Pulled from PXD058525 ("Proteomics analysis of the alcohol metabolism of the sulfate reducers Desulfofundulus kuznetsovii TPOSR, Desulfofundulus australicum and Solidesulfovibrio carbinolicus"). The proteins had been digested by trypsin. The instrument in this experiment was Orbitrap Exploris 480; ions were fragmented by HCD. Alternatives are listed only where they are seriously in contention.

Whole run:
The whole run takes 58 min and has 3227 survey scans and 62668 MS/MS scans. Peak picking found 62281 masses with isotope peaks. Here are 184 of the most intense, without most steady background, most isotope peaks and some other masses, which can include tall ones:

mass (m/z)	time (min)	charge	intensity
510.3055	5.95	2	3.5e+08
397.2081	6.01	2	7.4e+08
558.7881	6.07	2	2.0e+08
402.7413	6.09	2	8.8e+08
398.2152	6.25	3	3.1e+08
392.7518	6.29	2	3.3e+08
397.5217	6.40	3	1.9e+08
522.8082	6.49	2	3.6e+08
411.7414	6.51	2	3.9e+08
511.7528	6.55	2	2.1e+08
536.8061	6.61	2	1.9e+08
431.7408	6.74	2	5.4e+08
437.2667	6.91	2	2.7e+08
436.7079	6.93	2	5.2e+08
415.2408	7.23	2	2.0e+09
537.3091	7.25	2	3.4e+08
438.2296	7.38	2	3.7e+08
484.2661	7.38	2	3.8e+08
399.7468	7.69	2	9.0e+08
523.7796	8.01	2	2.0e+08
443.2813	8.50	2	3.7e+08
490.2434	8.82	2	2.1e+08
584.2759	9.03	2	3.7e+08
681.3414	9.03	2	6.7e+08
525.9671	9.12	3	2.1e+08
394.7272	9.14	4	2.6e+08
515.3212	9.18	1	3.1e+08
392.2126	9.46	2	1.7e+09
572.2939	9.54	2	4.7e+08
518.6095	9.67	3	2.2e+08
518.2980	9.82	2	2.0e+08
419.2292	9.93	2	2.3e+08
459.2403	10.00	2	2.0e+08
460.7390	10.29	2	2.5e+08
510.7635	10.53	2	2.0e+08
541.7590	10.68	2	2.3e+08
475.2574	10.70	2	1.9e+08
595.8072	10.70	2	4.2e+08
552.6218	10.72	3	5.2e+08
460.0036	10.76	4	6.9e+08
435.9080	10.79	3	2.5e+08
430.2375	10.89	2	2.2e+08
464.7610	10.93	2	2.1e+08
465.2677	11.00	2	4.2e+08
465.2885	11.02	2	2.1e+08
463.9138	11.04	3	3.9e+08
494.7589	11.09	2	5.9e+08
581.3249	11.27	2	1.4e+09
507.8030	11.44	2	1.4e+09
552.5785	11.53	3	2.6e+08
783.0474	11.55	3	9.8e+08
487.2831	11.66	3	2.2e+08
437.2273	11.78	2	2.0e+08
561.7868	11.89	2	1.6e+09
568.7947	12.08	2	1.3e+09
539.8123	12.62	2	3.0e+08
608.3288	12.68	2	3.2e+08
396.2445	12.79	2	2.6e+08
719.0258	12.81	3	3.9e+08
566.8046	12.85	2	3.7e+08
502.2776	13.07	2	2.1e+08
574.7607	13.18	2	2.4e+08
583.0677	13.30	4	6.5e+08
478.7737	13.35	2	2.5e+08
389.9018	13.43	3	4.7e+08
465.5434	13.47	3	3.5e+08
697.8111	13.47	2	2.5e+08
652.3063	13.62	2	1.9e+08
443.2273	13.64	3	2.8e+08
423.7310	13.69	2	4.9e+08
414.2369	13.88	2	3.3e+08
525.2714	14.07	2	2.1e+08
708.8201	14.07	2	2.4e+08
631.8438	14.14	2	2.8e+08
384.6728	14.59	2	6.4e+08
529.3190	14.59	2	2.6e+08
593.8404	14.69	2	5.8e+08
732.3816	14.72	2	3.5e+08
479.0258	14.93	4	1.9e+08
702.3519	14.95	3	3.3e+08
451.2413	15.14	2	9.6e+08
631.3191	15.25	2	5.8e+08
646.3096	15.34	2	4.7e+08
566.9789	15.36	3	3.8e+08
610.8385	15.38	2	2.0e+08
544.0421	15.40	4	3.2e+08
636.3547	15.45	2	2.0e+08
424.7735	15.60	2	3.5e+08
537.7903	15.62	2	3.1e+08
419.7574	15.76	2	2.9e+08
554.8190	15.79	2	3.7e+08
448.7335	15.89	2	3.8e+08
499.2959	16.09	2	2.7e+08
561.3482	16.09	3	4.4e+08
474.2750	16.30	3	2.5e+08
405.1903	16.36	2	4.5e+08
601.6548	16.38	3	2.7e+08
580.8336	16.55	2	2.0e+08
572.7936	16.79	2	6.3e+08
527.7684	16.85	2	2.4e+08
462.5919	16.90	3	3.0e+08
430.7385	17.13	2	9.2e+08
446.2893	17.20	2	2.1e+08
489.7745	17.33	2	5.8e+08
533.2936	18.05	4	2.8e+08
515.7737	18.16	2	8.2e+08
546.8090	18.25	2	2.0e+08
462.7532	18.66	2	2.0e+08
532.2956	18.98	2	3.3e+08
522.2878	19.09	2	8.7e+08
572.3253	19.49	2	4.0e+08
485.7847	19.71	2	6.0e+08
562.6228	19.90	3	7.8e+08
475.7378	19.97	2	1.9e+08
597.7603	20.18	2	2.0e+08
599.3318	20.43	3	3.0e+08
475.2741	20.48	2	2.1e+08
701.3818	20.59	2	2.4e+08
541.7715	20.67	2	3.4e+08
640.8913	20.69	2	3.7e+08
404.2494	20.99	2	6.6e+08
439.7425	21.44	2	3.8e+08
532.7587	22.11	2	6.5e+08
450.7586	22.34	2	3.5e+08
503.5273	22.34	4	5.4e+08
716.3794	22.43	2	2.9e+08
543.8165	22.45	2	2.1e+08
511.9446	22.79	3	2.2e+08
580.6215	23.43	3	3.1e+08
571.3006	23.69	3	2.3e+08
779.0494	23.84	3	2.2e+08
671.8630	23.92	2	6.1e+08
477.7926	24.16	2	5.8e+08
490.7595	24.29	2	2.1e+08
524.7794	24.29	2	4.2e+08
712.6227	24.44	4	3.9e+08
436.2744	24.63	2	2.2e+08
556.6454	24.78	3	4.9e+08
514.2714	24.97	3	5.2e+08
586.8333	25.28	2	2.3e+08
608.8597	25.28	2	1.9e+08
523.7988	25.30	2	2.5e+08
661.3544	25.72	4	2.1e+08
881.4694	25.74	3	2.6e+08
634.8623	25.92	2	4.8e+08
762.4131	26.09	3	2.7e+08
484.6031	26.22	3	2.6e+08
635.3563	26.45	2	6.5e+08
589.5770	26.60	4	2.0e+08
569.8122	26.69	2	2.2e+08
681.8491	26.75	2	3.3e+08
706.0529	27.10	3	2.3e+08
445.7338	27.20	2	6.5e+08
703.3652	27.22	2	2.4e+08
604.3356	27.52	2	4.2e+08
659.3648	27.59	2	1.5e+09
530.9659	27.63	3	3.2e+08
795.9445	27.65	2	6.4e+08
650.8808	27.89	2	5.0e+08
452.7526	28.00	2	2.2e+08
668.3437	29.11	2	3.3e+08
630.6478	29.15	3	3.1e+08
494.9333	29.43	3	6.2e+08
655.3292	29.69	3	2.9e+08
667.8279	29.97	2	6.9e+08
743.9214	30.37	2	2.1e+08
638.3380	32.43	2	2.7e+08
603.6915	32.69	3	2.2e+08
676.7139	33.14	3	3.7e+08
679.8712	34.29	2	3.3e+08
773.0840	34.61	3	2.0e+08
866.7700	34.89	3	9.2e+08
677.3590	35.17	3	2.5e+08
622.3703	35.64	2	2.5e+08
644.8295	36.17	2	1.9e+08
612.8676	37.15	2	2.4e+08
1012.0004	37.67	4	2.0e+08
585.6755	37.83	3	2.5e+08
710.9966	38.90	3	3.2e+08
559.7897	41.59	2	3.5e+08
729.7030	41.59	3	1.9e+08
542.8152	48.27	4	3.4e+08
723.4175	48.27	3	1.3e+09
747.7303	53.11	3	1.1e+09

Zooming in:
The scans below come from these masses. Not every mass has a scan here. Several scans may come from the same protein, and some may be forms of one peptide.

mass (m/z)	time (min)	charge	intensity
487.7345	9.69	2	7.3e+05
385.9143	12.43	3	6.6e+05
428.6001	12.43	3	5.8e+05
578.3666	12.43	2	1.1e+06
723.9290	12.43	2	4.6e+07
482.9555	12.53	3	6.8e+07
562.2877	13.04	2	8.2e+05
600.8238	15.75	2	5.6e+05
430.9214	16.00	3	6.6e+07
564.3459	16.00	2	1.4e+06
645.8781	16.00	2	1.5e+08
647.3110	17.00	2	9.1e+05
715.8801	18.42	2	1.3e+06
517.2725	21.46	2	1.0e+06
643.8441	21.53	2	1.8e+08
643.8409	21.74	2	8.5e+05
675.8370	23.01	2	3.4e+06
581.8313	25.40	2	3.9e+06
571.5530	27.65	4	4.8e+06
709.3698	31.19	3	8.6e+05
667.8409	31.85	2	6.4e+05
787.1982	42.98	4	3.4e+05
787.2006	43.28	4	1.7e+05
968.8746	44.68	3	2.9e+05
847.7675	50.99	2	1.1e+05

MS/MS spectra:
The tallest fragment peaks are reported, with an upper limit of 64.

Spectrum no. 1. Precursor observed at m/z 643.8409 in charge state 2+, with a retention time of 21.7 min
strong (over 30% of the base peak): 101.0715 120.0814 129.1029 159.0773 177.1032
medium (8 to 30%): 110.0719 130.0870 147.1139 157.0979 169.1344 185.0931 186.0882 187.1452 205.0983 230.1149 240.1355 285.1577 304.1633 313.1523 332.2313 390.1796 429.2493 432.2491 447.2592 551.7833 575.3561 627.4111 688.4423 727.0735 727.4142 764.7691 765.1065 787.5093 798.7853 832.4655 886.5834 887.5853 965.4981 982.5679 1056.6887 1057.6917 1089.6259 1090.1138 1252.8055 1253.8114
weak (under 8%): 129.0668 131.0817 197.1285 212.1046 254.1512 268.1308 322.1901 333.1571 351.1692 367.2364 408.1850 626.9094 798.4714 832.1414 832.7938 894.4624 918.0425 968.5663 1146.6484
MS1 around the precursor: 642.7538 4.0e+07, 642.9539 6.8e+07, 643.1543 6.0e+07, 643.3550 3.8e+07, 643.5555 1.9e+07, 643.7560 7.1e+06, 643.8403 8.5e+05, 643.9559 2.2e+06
Fragment assignments:
y_1	147.1139
y_4	432.2491
y_8	894.4624
y_9	965.4981
y_10++	551.7833
b_3	322.1901
y_1-H2O	129.1029
y_1-NH3	130.0870
imm(H)	110.0719
imm(F)	120.0814
Rank 1: ALHADLSFPTSK
Est. probability: 0.90
Probably mixed in: GFQGVTGATTINETHDAEKPVGLVVIKDGKK (5+, m/z 642.75): b_2 205.0983, y_3 332.2313, b_3 333.1571, b_4 390.1796, y_4 447.2592, y_5 575.3561, y_6 688.4423, y_7 787.5093, y_8 886.5834, y_10 1056.6887, y_12 1252.8055

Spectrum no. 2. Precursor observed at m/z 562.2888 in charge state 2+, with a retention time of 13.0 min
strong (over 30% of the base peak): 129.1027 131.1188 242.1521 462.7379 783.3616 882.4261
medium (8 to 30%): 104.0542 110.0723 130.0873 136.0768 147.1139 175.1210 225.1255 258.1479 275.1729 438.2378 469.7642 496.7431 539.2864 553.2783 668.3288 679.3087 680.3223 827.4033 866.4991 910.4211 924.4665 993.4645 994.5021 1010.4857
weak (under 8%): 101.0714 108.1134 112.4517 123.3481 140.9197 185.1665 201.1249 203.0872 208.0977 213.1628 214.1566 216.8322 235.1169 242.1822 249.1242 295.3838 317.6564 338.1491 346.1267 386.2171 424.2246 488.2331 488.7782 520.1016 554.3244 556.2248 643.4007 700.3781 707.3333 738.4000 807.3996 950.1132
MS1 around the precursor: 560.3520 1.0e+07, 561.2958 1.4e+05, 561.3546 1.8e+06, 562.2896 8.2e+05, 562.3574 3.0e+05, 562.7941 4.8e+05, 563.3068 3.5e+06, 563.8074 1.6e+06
Fragment assignments:
y_1	147.1139
y_2	275.1729
y_3	438.2378
y_4	539.2864
y_5	668.3288
y_6	783.3616
y_7	882.4261
y_8	1010.4857
b_2	242.1521
y_1-H2O	129.1027
y_1-NH3	130.0873
y_2-NH3	258.1479
y_8-NH3	993.4645
y_8-H2O++	496.7431
b_2-NH3	225.1255
a_2	214.1566
parent-H2O++	553.2783
internal DET	346.1267
imm(Q)	101.0714
imm(Y)	136.0768
Rank 1: IQVDETYQK
Est. probability: 0.99

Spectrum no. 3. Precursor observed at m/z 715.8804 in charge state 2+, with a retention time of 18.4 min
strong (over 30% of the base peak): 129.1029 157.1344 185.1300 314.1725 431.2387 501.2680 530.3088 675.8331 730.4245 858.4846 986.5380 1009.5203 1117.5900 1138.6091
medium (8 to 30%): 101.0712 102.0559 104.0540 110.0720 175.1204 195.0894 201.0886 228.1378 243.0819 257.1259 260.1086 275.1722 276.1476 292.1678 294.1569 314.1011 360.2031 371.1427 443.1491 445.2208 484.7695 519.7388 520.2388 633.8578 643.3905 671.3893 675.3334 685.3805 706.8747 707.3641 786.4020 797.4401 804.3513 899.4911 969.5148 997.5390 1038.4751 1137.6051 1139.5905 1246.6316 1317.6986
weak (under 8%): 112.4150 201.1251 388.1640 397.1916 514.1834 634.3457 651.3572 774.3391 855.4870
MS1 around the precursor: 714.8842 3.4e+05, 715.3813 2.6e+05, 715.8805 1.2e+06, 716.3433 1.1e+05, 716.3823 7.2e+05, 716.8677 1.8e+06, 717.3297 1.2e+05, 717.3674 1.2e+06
Fragment assignments:
y_1	175.1204
y_3	360.2031
y_4	431.2387
y_5	530.3088
y_6	643.3905
y_7	730.4245
y_8	858.4846
y_9	986.5380
y_10	1117.5900
y_11	1246.6316
b_2	185.1300
b_3	314.1725
y_9-NH3	969.5148
y_9-H2O++	484.7695
a_2	157.1344
parent-H2O++	706.8747
parent-NH3++	707.3641
internal AE	201.0886
internal SI	201.1251
internal VAG	228.1378
internal QQ	257.1259
internal MQ	260.1086
imm(Q)	101.0712
imm(E)	102.0559
imm(M)	104.0540
Rank 1: IAEMQQSIVAGQR
Est. probability: 0.99
Probably mixed in: ESDEALDAVPEAGK (2+, m/z 715.84): y_3 275.1722, y_5 501.2680, y_8 786.4020, y_9 899.4911

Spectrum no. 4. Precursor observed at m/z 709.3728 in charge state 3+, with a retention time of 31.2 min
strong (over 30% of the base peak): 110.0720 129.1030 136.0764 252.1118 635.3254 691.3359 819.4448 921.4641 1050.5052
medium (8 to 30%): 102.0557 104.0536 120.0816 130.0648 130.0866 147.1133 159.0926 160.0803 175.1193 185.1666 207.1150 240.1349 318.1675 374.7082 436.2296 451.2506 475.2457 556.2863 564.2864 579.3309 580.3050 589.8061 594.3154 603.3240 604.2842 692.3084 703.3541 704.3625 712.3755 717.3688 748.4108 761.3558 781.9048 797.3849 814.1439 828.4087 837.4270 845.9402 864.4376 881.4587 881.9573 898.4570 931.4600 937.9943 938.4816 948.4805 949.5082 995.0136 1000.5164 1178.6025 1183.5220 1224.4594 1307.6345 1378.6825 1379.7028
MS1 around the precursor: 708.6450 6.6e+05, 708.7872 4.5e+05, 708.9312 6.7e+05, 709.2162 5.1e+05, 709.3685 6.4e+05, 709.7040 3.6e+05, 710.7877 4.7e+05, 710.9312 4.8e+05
Fragment assignments:
y_1	175.1193
y_3	475.2457
y_4	604.2842
y_5	717.3688
y_6	864.4376
y_7	921.4641
y_8	1050.5052
y_9	1178.6025
y_9++	589.8061
y_10	1307.6345
y_11	1378.6825
y_13++	781.9048
y_14++	845.9402
y_15++	881.4587
y_16++	937.9943
y_17++	995.0136
b_2	252.1118
b_4	436.2296
b_5	564.2864
b_6	635.3254
b_6++	318.1675
b_7	748.4108
b_7++	374.7082
b_8	819.4448
b_9	948.4805
b_11++	603.3240
y_14-NH3++	837.4270
b_9-NH3	931.4600
b_11-H2O++	594.3154
parent-H2O+++	703.3541
imm(E)	102.0557
imm(H)	110.0720
imm(F)	120.0816
imm(W)	159.0926
y_15++ iso1	881.9573
Rank 1: HNLAQALAEKEGFIENWR
Est. probability: 0.90

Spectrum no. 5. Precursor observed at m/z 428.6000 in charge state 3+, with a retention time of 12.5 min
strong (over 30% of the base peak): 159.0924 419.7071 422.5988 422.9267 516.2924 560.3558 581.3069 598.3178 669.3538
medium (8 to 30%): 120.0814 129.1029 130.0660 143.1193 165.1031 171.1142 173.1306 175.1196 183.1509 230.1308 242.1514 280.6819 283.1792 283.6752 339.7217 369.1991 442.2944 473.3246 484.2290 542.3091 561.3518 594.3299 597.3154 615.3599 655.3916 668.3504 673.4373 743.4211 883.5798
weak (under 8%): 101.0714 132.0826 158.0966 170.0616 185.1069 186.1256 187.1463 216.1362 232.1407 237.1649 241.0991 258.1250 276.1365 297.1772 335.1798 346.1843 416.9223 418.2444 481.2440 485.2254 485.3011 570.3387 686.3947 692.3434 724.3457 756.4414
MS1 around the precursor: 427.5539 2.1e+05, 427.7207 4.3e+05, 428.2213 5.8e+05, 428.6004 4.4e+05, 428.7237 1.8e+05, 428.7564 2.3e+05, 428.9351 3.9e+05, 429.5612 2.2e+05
Fragment assignments:
y_1	175.1196
y_4	473.3246
y_4++	237.1649
y_5	560.3558
y_5++	280.6819
y_6	673.4373
y_8	883.5798
y_8++	442.2944
y_1-NH3	158.0966
b_5-NH3	481.2440
b_6-NH3	594.3299
b_6-H2O++	297.1772
a_1	101.0714
parent-H2O+++	422.5988
parent-NH3+++	422.9267
internal GKP	283.1792
Rank 1: QSGKPIISGLKR
Est. probability: 0.80

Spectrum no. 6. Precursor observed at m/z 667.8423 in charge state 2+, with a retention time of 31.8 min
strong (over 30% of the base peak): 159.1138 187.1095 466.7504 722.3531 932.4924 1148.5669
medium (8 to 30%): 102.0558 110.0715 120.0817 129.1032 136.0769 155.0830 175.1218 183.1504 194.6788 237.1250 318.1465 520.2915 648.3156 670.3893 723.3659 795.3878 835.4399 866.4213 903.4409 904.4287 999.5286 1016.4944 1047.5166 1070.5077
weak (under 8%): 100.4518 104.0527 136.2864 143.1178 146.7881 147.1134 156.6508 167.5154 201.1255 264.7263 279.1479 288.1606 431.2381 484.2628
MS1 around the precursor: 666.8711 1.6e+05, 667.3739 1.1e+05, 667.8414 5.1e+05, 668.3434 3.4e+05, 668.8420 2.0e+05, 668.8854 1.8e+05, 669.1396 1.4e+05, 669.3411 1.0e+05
Fragment assignments:
y_1	175.1218
y_4	520.2915
y_6	722.3531
y_7	835.4399
y_8	932.4924
y_8++	466.7504
y_9	1047.5166
y_10	1148.5669
b_2	187.1095
b_3	288.1606
a_2	159.1138
internal VT	201.1255
imm(M)	104.0527
Rank 1: SVTDPISDMLTR
Est. probability: 0.99

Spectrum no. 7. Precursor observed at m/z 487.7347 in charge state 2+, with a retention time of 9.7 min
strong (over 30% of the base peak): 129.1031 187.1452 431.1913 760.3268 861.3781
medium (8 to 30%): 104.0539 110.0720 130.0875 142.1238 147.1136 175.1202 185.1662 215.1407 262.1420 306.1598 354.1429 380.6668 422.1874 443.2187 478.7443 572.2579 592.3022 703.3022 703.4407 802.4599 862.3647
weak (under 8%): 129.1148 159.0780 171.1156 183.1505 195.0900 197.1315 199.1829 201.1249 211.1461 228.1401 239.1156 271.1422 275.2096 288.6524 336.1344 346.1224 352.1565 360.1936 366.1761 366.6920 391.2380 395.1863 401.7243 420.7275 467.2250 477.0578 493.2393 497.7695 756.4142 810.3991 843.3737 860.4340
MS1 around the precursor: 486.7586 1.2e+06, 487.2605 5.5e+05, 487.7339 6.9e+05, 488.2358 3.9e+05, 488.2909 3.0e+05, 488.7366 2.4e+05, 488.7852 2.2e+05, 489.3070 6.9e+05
Fragment assignments:
y_1	175.1202
y_2	306.1598
y_3	443.2187
y_4	572.2579
y_5	703.3022
y_5++	352.1565
y_6	760.3268
y_6++	380.6668
y_7	861.3781
y_7++	431.1913
b_2	215.1407
y_7-H2O	843.3737
y_7-H2O++	422.1874
b_2-H2O	197.1315
a_2	187.1452
internal TG	159.0780
imm(M)	104.0539
imm(H)	110.0720
imm(R)	129.1148
Rank 1: ITGMEHMR
Est. probability: 0.99

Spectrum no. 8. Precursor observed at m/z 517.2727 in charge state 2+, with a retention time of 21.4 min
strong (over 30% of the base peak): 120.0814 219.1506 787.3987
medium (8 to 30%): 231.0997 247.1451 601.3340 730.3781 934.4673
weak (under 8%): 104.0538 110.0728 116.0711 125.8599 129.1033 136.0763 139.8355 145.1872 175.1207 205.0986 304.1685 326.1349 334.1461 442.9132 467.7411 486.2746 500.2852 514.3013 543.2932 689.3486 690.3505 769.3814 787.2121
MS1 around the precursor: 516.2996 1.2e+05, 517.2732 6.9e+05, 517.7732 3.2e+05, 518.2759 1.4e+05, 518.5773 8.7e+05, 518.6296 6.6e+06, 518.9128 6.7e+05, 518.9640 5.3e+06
Fragment assignments:
y_1	116.0711
y_4	514.3013
y_5	601.3340
y_6	730.3781
y_7	787.3987
y_8	934.4673
y_8++	467.7411
b_2	247.1451
b_3	304.1685
y_7-H2O	769.3814
a_2	219.1506
internal FG	205.0986
imm(F)	120.0814
Rank 1: VFGESIREP
Est. probability: 0.99

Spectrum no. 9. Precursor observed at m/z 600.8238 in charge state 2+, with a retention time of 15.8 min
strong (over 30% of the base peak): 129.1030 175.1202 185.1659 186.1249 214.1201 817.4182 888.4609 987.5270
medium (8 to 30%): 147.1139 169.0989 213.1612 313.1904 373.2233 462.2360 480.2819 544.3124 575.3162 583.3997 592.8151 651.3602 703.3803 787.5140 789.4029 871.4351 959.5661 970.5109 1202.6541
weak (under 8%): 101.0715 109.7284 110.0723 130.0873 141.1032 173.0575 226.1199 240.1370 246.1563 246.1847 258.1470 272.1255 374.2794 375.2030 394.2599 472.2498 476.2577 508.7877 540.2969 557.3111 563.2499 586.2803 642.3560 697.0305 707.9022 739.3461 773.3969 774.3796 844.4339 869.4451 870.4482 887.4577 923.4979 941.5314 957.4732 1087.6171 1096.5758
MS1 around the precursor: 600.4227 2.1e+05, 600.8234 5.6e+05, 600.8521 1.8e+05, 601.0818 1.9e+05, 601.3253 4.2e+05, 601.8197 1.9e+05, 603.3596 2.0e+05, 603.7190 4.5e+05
Fragment assignments:
y_1	175.1202
y_2	246.1563
y_3	375.2030
y_4	462.2360
y_5	575.3162
y_6	703.3803
y_7	817.4182
y_8	888.4609
y_9	987.5270
b_2	214.1201
b_3	313.1904
y_5-H2O	557.3111
y_8-H2O	870.4482
y_8-NH3	871.4351
y_9-NH3	970.5109
a_2	186.1249
imm(Q)	101.0715
Rank 1: NVVANQLSEAR
Est. probability: 0.99

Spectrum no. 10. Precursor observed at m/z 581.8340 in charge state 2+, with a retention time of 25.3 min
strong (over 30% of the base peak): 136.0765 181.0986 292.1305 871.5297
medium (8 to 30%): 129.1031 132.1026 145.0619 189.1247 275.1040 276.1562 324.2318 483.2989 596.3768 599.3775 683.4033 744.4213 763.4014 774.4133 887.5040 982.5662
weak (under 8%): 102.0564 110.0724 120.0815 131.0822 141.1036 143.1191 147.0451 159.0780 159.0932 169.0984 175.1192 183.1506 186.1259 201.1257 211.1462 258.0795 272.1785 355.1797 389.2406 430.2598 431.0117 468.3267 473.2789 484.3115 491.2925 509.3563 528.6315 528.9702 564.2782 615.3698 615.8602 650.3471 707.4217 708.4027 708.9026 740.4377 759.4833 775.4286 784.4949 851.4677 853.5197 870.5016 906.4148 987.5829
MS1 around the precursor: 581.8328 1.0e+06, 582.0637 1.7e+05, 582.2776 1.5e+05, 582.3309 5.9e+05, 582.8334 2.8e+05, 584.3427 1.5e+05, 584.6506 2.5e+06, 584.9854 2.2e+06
Fragment assignments:
y_1	132.1026
y_2	189.1247
y_3	276.1562
y_4	389.2406
y_6	599.3775
y_8	784.4949
y_9	871.5297
b_2	292.1305
b_5	564.2782
b_7	774.4133
b_8	887.5040
y_5-H2O	484.3115
y_9-H2O	853.5197
y_10-NH3	982.5662
y_10-H2O++	491.2925
b_2-NH3	275.1040
internal SG	145.0619
internal PI-CO	183.1506
internal GK	186.1259
internal IS	201.1257
internal PI	211.1462
internal PII	324.2318
imm(Y)	136.0765
Rank 1: YQSGKPIISGL
Est. probability: 0.99

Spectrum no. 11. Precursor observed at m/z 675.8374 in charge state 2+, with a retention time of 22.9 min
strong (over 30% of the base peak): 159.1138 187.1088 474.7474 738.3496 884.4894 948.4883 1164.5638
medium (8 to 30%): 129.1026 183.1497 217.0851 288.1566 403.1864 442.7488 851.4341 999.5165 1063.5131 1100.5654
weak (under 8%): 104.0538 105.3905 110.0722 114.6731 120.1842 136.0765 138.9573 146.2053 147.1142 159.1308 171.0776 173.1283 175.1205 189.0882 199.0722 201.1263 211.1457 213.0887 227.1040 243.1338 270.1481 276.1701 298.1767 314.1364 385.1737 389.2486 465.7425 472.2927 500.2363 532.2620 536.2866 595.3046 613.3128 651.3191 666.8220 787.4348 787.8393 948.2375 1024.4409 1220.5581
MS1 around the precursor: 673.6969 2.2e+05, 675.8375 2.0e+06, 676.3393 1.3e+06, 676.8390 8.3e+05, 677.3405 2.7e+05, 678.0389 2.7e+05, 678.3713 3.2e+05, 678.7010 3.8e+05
Against scan 6, the neutral mass is about 15.99 Da heavier. The peaks in common include that scan's b_2, b_3 and y_1. Shifted by that mass, divided by the ion's charge: that scan's y_4 to 536.2866, y_6 to 738.3496, y_7 to 851.4341, y_8 to 948.4883, y_8++ to 474.7474.
Fragment assignments:
y_1	175.1205
y_2	276.1701
y_3	389.2486
y_4	536.2866
y_5	651.3191
y_6	738.3496
y_7	851.4341
y_8	948.4883
y_8++	474.7474
y_9	1063.5131
y_9++	532.2620
y_10	1164.5638
b_2	187.1088
b_3	288.1566
b_4	403.1864
b_5	500.2363
y_4-CH4SO	472.2927
y_7-CH4SO	787.4348
y_8-CH4SO	884.4894
y_8-CH4SO++	442.7488
y_8-H2O++	465.7425
y_9-CH4SO	999.5165
y_10-CH4SO	1100.5654
b_3-H2O	270.1481
b_4-H2O	385.1737
b_6-H2O	595.3046
a_2	159.1138
parent-H2O++	666.8220
internal VT-CO	173.1283
internal PI-CO	183.1497
internal TD-CO	189.0882
internal TD-H2O	199.0722
internal VT	201.1263
internal PI	211.1457
internal DP	213.0887
internal TD	217.0851
internal PIS	298.1767
internal TDP	314.1364
imm(M)	104.0538
Rank 1: SVTDPISDM(+15.99)LTR
Est. probability: 0.99

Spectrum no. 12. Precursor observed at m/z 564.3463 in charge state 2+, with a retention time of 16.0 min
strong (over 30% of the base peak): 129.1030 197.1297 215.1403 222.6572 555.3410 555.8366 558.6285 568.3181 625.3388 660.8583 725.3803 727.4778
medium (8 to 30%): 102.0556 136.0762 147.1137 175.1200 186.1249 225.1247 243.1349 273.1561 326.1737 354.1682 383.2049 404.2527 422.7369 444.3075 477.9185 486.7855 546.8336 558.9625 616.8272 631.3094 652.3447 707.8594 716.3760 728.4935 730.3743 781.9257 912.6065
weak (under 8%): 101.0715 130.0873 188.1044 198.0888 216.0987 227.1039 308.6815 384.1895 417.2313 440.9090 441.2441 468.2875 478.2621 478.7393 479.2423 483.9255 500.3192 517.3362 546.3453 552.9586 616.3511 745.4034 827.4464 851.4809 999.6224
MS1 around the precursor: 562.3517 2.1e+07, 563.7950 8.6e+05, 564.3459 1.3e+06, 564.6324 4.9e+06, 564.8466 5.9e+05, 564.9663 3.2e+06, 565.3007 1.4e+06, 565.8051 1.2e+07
Fragment assignments:
y_1	147.1137
y_4	404.2527
y_5	517.3362
y_7	727.4778
y_9	912.6065
y_10	999.6224
y_10++	500.3192
b_2	216.0987
y_1-H2O	129.1030
y_1-NH3	130.0873
b_2-H2O	198.0888
b_4-H2O	383.2049
b_4-NH3	384.1895
a_1	101.0715
a_2	188.1044
parent-H2O++	555.3410
parent-NH3++	555.8366
internal SGK	273.1561
internal PIISG	468.2875
Rank 1: QSGKPIISGLK
Est. probability: 0.99

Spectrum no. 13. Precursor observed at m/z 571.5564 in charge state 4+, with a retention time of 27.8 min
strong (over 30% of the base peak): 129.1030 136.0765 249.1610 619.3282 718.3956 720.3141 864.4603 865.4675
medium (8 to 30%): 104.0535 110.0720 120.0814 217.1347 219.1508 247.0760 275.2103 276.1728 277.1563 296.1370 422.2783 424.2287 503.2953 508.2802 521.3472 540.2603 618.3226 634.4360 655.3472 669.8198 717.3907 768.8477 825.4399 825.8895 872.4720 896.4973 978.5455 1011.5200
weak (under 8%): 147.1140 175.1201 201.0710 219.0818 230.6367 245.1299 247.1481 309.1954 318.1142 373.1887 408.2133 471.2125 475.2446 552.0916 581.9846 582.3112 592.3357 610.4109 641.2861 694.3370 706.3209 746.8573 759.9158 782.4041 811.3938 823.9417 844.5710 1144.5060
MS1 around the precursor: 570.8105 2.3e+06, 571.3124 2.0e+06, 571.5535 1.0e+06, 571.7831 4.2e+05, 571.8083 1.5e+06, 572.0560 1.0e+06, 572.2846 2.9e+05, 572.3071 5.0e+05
Fragment assignments: -
Rank 1: no confident match

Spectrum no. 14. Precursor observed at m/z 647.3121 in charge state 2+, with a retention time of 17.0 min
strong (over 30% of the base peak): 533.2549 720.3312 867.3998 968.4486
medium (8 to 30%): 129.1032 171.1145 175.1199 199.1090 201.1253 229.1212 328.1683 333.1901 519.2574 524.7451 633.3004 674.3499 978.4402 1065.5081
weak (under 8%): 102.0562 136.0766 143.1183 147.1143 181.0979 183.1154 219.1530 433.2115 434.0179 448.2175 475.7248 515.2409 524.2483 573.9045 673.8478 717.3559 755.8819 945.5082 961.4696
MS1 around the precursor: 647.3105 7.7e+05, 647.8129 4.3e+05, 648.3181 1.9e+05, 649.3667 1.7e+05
Fragment assignments:
y_1	175.1199
y_3	333.1901
y_4	448.2175
y_5	519.2574
y_6	633.3004
y_7	720.3312
y_8	867.3998
y_9	968.4486
y_10	1065.5081
y_10++	533.2549
b_2	229.1212
y_9-H2O++	475.7248
y_10-H2O++	524.2483
y_10-NH3++	524.7451
a_2	201.1253
internal PT-CO	171.1145
internal PT-H2O	181.0979
internal PT	199.1090
internal PTFS	433.2115
Rank 1: LDPTFSNADASR
Est. probability: 0.99

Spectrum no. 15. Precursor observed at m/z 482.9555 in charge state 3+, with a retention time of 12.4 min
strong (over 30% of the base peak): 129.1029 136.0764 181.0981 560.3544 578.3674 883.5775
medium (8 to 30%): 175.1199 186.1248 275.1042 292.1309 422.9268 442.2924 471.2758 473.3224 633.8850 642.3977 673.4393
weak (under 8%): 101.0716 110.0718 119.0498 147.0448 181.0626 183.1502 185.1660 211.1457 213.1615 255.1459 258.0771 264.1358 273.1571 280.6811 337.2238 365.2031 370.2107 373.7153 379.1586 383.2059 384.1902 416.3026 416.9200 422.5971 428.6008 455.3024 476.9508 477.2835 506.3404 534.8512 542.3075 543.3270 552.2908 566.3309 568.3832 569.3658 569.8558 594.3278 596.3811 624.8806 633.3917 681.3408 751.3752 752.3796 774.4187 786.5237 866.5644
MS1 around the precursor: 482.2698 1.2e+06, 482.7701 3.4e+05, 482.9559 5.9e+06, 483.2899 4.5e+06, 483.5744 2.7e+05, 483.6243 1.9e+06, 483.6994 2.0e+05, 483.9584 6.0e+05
Relative to scan 10, this peptide measures about 284.19 Da heavier. Recurring here: scan 10's b_2 and b_7. Moved by the same mass: that scan's y_1 to 416.3026 (y_3 here), y_2 to 473.3224 (y_4 here), y_3 to 560.3544 (y_5 here), y_4 to 673.4393 (y_6 here), y_6 to 883.5775 (y_8 here).
Fragment assignments:
y_1	175.1199
y_3	416.3026
y_4	473.3224
y_5	560.3544
y_5++	280.6811
y_6	673.4393
y_6++	337.2238
y_7	786.5237
y_8	883.5775
y_8++	442.2924
y_9++	506.3404
y_10++	534.8512
y_11++	578.3674
y_12++	642.3977
y_12+++	428.6008
b_2	292.1309
b_7	774.4187
y_5-NH3	543.3270
y_11-H2O++	569.3658
y_11-NH3++	569.8558
y_12-H2O++	633.3917
y_12-NH3++	633.8850
b_2-NH3	275.1042
a_2	264.1358
parent-H2O+++	476.9508
parent-NH3+++	477.2835
internal PI-CO	183.1502
internal GK	186.1248
internal PI	211.1457
internal SGK-H2O	255.1459
internal SGK	273.1571
internal SGKP	370.2107
imm(Q)	101.0716
imm(Y)	136.0764
Rank 1: YQSGKPIISGLKR
Est. probability: 0.99

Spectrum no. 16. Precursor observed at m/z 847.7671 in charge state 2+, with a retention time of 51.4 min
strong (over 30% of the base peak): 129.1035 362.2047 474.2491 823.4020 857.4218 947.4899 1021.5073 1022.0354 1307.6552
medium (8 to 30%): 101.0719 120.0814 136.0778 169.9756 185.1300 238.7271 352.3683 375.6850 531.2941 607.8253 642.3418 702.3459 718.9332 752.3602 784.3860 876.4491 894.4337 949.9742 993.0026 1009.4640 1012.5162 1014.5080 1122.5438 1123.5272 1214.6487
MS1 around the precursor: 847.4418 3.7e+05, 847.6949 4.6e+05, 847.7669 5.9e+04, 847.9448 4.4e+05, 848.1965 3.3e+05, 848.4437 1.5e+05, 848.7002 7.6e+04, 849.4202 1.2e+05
Fragment assignments: -
Rank 1: none found

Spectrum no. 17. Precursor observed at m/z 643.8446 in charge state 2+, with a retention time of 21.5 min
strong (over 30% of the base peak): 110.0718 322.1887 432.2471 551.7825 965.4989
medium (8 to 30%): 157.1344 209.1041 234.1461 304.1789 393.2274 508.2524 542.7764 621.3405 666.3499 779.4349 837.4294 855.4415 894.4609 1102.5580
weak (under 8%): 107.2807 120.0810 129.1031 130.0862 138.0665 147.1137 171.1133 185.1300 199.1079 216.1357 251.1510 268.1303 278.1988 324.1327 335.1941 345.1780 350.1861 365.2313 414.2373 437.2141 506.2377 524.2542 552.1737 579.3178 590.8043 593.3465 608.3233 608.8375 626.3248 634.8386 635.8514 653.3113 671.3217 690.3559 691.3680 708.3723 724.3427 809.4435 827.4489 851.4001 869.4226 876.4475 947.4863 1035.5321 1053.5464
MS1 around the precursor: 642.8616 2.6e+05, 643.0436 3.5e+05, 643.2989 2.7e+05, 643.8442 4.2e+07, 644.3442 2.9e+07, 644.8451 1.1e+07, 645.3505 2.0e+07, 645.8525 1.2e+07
The same precursor as scan 1 and at about the same time. Shared peaks include that scan's b_3, y_1, y_4, y_8, y_9 and y_10++.
Fragment assignments:
y_1	147.1137
y_2	234.1461
y_3	335.1941
y_4	432.2471
y_5	579.3178
y_6	666.3499
y_7	779.4349
y_8	894.4609
y_9	965.4989
y_10	1102.5580
y_10++	551.7825
y_11++	608.3233
b_2	185.1300
b_3	322.1887
b_4	393.2274
b_5	508.2524
b_6	621.3405
b_7	708.3723
b_8	855.4415
b_10	1053.5464
y_1-H2O	129.1031
y_1-NH3	130.0862
y_2-H2O	216.1357
y_4-H2O	414.2373
y_8-H2O	876.4475
y_9-H2O	947.4863
y_10-H2O++	542.7764
b_3-H2O	304.1789
b_7-H2O	690.3559
b_8-H2O	837.4294
b_10-H2O	1035.5321
a_2	157.1344
a_4	365.2313
a_6	593.3465
a_8	827.4489
parent-H2O++	634.8386
internal PT-CO	171.1133
internal PT	199.1079
internal HA	209.1041
internal LH	251.1510
internal HAD	324.1327
internal LHAD	437.2141
imm(H)	110.0718
imm(F)	120.0810
Rank 1: ALHADLSFPTSK
Est. probability: 0.99

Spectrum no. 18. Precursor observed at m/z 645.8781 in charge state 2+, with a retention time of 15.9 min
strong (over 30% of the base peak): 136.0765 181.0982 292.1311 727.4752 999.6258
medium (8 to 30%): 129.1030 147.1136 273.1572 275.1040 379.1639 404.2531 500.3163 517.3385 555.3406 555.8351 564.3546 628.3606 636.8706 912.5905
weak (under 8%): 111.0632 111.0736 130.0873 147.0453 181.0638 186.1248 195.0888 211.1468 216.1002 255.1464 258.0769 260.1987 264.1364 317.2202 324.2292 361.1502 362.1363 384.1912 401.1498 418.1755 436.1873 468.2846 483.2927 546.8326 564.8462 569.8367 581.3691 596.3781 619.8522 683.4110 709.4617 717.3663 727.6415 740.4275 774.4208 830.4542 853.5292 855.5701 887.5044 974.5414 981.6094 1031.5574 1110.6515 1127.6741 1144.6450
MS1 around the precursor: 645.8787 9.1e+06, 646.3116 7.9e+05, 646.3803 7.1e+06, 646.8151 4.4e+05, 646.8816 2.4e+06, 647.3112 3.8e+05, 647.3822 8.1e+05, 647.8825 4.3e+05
Compared with scan 10, the neutral mass is about 128.09 Da heavier. The peaks in common include that scan's b_2, b_7 and b_8. Shifted by that mass: that scan's y_1 to 260.1987 (y_2 here), y_2 to 317.2202 (y_3 here), y_3 to 404.2531 (y_4 here), y_4 to 517.3385 (y_5 here), y_6 to 727.4752 (y_7 here).
Fragment assignments:
y_1	147.1136
y_2	260.1987
y_3	317.2202
y_4	404.2531
y_5	517.3385
y_7	727.4752
y_8	855.5701
y_9	912.5905
y_10	999.6258
y_10++	500.3163
b_2	292.1311
b_3	379.1639
b_4	436.1873
b_7	774.4208
b_8	887.5044
b_9	974.5414
b_10	1031.5574
b_11	1144.6450
y_1-H2O	129.1030
y_1-NH3	130.0873
y_7-H2O	709.4617
y_10-H2O	981.6094
y_11-NH3	1110.6515
y_11-H2O++	555.3406
y_11-NH3++	555.8351
b_2-NH3	275.1040
b_3-H2O	361.1502
b_3-NH3	362.1363
b_4-H2O	418.1755
a_2	264.1364
parent-H2O++	636.8706
internal GK	186.1248
internal PI	211.1468
internal QS	216.1002
internal SGK-H2O	255.1464
internal SGK	273.1572
internal PII	324.2292
internal PIISG	468.2846
internal PIISGL	581.3691
imm(Y)	136.0765
Rank 1: YQSGKPIISGLK
Est. probability: 0.99

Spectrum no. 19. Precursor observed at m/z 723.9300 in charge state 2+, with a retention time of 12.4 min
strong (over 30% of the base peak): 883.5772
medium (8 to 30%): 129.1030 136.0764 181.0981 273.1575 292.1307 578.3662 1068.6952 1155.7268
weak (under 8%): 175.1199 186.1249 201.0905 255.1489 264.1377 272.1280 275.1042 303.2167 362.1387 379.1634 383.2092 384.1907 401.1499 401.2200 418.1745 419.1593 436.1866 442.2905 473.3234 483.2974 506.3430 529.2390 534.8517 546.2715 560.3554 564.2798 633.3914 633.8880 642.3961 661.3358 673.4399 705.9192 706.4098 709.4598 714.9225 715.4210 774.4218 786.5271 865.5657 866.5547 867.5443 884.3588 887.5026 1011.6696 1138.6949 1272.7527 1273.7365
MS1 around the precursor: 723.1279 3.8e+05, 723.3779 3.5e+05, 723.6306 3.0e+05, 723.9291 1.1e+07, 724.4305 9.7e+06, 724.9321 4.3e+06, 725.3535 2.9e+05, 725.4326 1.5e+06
The same neutral mass as scan 15, in a different charge state and at about the same time. Recurring here: scan 15's y_6, y_7, y_8, y_8++, y_9++, y_10++, y_11++ and y_12++.
Fragment assignments:
y_1	175.1199
y_2	303.2167
y_4	473.3234
y_5	560.3554
y_6	673.4399
y_7	786.5271
y_8	883.5772
y_8++	442.2905
y_9	1011.6696
y_9++	506.3430
y_10	1068.6952
y_10++	534.8517
y_11	1155.7268
y_11++	578.3662
y_12++	642.3961
b_2	292.1307
b_3	379.1634
b_4	436.1866
b_5	564.2798
b_6	661.3358
b_7	774.4218
b_8	887.5026
b_12	1272.7527
y_8-H2O	865.5657
y_8-NH3	866.5547
y_11-NH3	1138.6949
y_12-H2O++	633.3914
y_12-NH3++	633.8880
b_2-NH3	275.1042
b_3-NH3	362.1387
b_4-H2O	418.1745
b_4-NH3	419.1593
b_5-H2O	546.2715
a_2	264.1377
parent-H2O++	714.9225
parent-NH3++	715.4210
internal GK	186.1249
internal SGK-H2O	255.1489
internal SGK	273.1575
internal QSGK	401.2200
imm(Y)	136.0764
Rank 1: YQSGKPIISGLKR
Est. probability: 0.99

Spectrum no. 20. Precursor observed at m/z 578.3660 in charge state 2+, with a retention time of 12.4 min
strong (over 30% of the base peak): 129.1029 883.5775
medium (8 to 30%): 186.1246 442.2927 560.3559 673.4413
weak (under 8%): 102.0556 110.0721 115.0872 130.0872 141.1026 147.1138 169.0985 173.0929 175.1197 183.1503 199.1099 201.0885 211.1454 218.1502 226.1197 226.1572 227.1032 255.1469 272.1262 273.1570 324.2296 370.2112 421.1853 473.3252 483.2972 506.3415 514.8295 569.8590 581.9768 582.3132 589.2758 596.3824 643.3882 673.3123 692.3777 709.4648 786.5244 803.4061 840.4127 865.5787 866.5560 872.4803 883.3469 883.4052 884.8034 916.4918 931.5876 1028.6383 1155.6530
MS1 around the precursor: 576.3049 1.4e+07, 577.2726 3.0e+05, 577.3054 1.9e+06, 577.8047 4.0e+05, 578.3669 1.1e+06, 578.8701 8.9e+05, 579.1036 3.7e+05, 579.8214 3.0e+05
Compared with scan 15, the neutral mass is about 291.13 Da lighter. Shared peaks include scan 15's y_1, y_4, y_5, y_6, y_7, y_8, y_8++ and y_9++. Moved by the same mass: scan 15's b_7 to 483.2972 (b_5 here).
Fragment assignments:
y_1	175.1197
y_4	473.3252
y_5	560.3559
y_6	673.4413
y_7	786.5244
y_8	883.5775
y_8++	442.2927
y_9++	506.3415
b_3	273.1570
b_4	370.2112
b_5	483.2972
b_6	596.3824
y_8-NH3	866.5560
b_3-H2O	255.1469
parent-NH3++	569.8590
internal PI-CO	183.1503
internal GK	186.1246
internal PI	211.1454
internal KP	226.1572
internal PII	324.2296
Rank 1: SGKPIISGLKR
Est. probability: 0.99

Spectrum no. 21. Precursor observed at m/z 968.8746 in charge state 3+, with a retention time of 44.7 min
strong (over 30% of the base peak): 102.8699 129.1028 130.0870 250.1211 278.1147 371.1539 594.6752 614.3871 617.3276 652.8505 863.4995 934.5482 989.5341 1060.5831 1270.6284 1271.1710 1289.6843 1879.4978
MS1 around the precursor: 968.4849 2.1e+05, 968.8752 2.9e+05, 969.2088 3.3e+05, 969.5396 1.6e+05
Fragment assignments:
y_6	614.3871
y_9	989.5341
y_10	1060.5831
b_8	863.4995
b_9	934.5482
b_12++	617.3276
b_13++	652.8505
y_1-H2O	129.1028
y_1-NH3	130.0870
internal APSD	371.1539
Rank 1: LHELSVIAAPSDAVVLDIANFNPGTVIK isolated at M+1
Est. probability: 0.90

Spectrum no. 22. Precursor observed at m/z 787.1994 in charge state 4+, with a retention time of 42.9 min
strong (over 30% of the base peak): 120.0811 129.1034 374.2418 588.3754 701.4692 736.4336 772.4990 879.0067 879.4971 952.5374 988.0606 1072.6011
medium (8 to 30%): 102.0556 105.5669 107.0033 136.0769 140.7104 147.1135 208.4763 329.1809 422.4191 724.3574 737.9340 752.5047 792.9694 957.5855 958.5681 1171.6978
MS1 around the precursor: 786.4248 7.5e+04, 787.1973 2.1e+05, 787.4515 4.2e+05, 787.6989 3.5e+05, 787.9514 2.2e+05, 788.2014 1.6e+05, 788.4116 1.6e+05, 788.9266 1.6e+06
Fragment assignments:
y_1	147.1135
y_3	374.2418
y_5	588.3754
y_6	701.4692
y_7	772.4990
y_9	957.5855
y_10	1072.6011
y_11	1171.6978
b_8	752.5047
b_14++	736.4336
b_15++	792.9694
b_17++	879.0067
b_18++	952.5374
b_19++	988.0606
y_1-H2O	129.1034
imm(E)	102.0556
imm(F)	120.0811
imm(Y)	136.0769
Rank 1: LKAAIAAILKEEGYIGDFAVDGQALTINLK
Est. probability: 0.90

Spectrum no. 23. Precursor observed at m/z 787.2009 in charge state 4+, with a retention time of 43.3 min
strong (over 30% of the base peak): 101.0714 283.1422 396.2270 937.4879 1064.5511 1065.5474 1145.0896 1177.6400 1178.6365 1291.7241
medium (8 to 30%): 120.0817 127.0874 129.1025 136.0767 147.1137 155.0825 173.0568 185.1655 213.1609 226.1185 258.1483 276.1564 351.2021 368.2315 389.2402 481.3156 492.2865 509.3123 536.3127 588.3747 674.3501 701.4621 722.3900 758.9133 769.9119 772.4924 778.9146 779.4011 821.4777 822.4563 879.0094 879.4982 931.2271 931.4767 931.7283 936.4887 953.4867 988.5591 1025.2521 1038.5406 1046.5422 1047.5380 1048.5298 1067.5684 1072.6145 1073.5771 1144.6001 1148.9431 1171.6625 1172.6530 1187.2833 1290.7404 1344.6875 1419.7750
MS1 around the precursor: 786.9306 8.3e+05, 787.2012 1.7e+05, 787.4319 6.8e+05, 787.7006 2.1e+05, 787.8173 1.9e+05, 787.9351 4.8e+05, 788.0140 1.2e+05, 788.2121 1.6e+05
Same precursor as scan 22 and at about the same time. Recurring here: that scan's b_17++, y_1, y_5, y_6, y_7 and y_10.
Fragment assignments:
y_1	147.1137
y_5	588.3747
y_6	701.4621
y_7	772.4924
y_10	1072.6145
y_11	1171.6625
b_16++	821.4777
b_17++	879.0094
y_1-H2O	129.1025
b_23-H2O++	1178.6365
imm(Q)	101.0714
imm(F)	120.0817
imm(Y)	136.0767
Rank 1: LKAAIAAILKEEGYIGDFAVDGQALTINLK
Est. probability: 0.90
Probably mixed in: GPQLLQDVWFLEK (2+, m/z 786.93): b_2 155.0825, y_2 276.1564, b_3 283.1422, y_3 389.2402, b_4 396.2270, b_5 509.3123, y_4 536.3127, y_5 722.3900, y_7 936.4887, y_8 1064.5511, y_9 1177.6400

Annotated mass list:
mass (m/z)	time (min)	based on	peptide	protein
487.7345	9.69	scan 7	ITGMEHMR	HlyD family type I secretion periplasmic adaptor subunit (A0A4P6HM91)
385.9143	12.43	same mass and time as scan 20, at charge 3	SGKPIISGLKR	rpsH
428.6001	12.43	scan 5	QSGKPIISGLKR (uncertain)	rpsH, if the peptide is right
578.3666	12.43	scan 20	SGKPIISGLKR	rpsH
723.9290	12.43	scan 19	YQSGKPIISGLKR	rpsH
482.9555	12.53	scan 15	YQSGKPIISGLKR	rpsH
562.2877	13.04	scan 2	IQVDETYQK	HlyD family type I secretion periplasmic adaptor subunit (A0A4P6HM91)
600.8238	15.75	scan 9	NVVANQLSEAR	HlyD family type I secretion periplasmic adaptor subunit (A0A4P6HM91)
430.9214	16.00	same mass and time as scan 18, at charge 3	YQSGKPIISGLK	rpsH
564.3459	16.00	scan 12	QSGKPIISGLK	rpsH
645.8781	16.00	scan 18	YQSGKPIISGLK	rpsH
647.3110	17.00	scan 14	LDPTFSNADASR	HlyD family type I secretion periplasmic adaptor subunit (A0A4P6HM91)
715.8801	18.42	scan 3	IAEMQQSIVAGQR	HlyD family type I secretion periplasmic adaptor subunit (A0A4P6HM91)
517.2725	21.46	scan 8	VFGESIREP	HlyD family type I secretion periplasmic adaptor subunit (A0A4P6HM91)
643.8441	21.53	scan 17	ALHADLSFPTSK	rpsH
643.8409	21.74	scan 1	ALHADLSFPTSK	rpsH
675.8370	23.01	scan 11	SVTDPISDM(+15.99)LTR	rpsH
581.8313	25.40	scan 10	YQSGKPIISGL	rpsH
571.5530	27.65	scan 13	unlabelled	-
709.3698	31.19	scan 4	HNLAQALAEKEGFIENWR	HlyD family type I secretion periplasmic adaptor subunit (A0A4P6HM91)
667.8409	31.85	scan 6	SVTDPISDMLTR	rpsH
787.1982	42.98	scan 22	LKAAIAAILKEEGYIGDFAVDGQALTINLK	rpsH
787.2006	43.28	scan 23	LKAAIAAILKEEGYIGDFAVDGQALTINLK	rpsH
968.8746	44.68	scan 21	LHELSVIAAPSDAVVLDIANFNPGTVIK isolated at M+1	HlyD family type I secretion periplasmic adaptor subunit (A0A4P6HM91)
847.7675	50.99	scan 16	unlabelled	-

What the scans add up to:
- Scans 1, 6, 10, 11, 12, 15, 17, 18, 19, 20, 22 and 23: 8 peptides of Small ribosomal subunit protein uS8 (rpsH, A0A4P6I3H3, Solidesulfovibrio carbinolicus). These scans cover residues 2-13 and 20-74 of its 127 residues. Scan 5 may belong here too.
- Scans 2, 3, 4, 7, 8, 9, 14 and 21: 8 peptides of HlyD family type I secretion periplasmic adaptor subunit (C3Y92_14320, A0A4P6HM91, Solidesulfovibrio carbinolicus). These scans cover residues 107-127, 178-190, 249-277, 293-320, 400-407 and 443-451 of its 451 residues.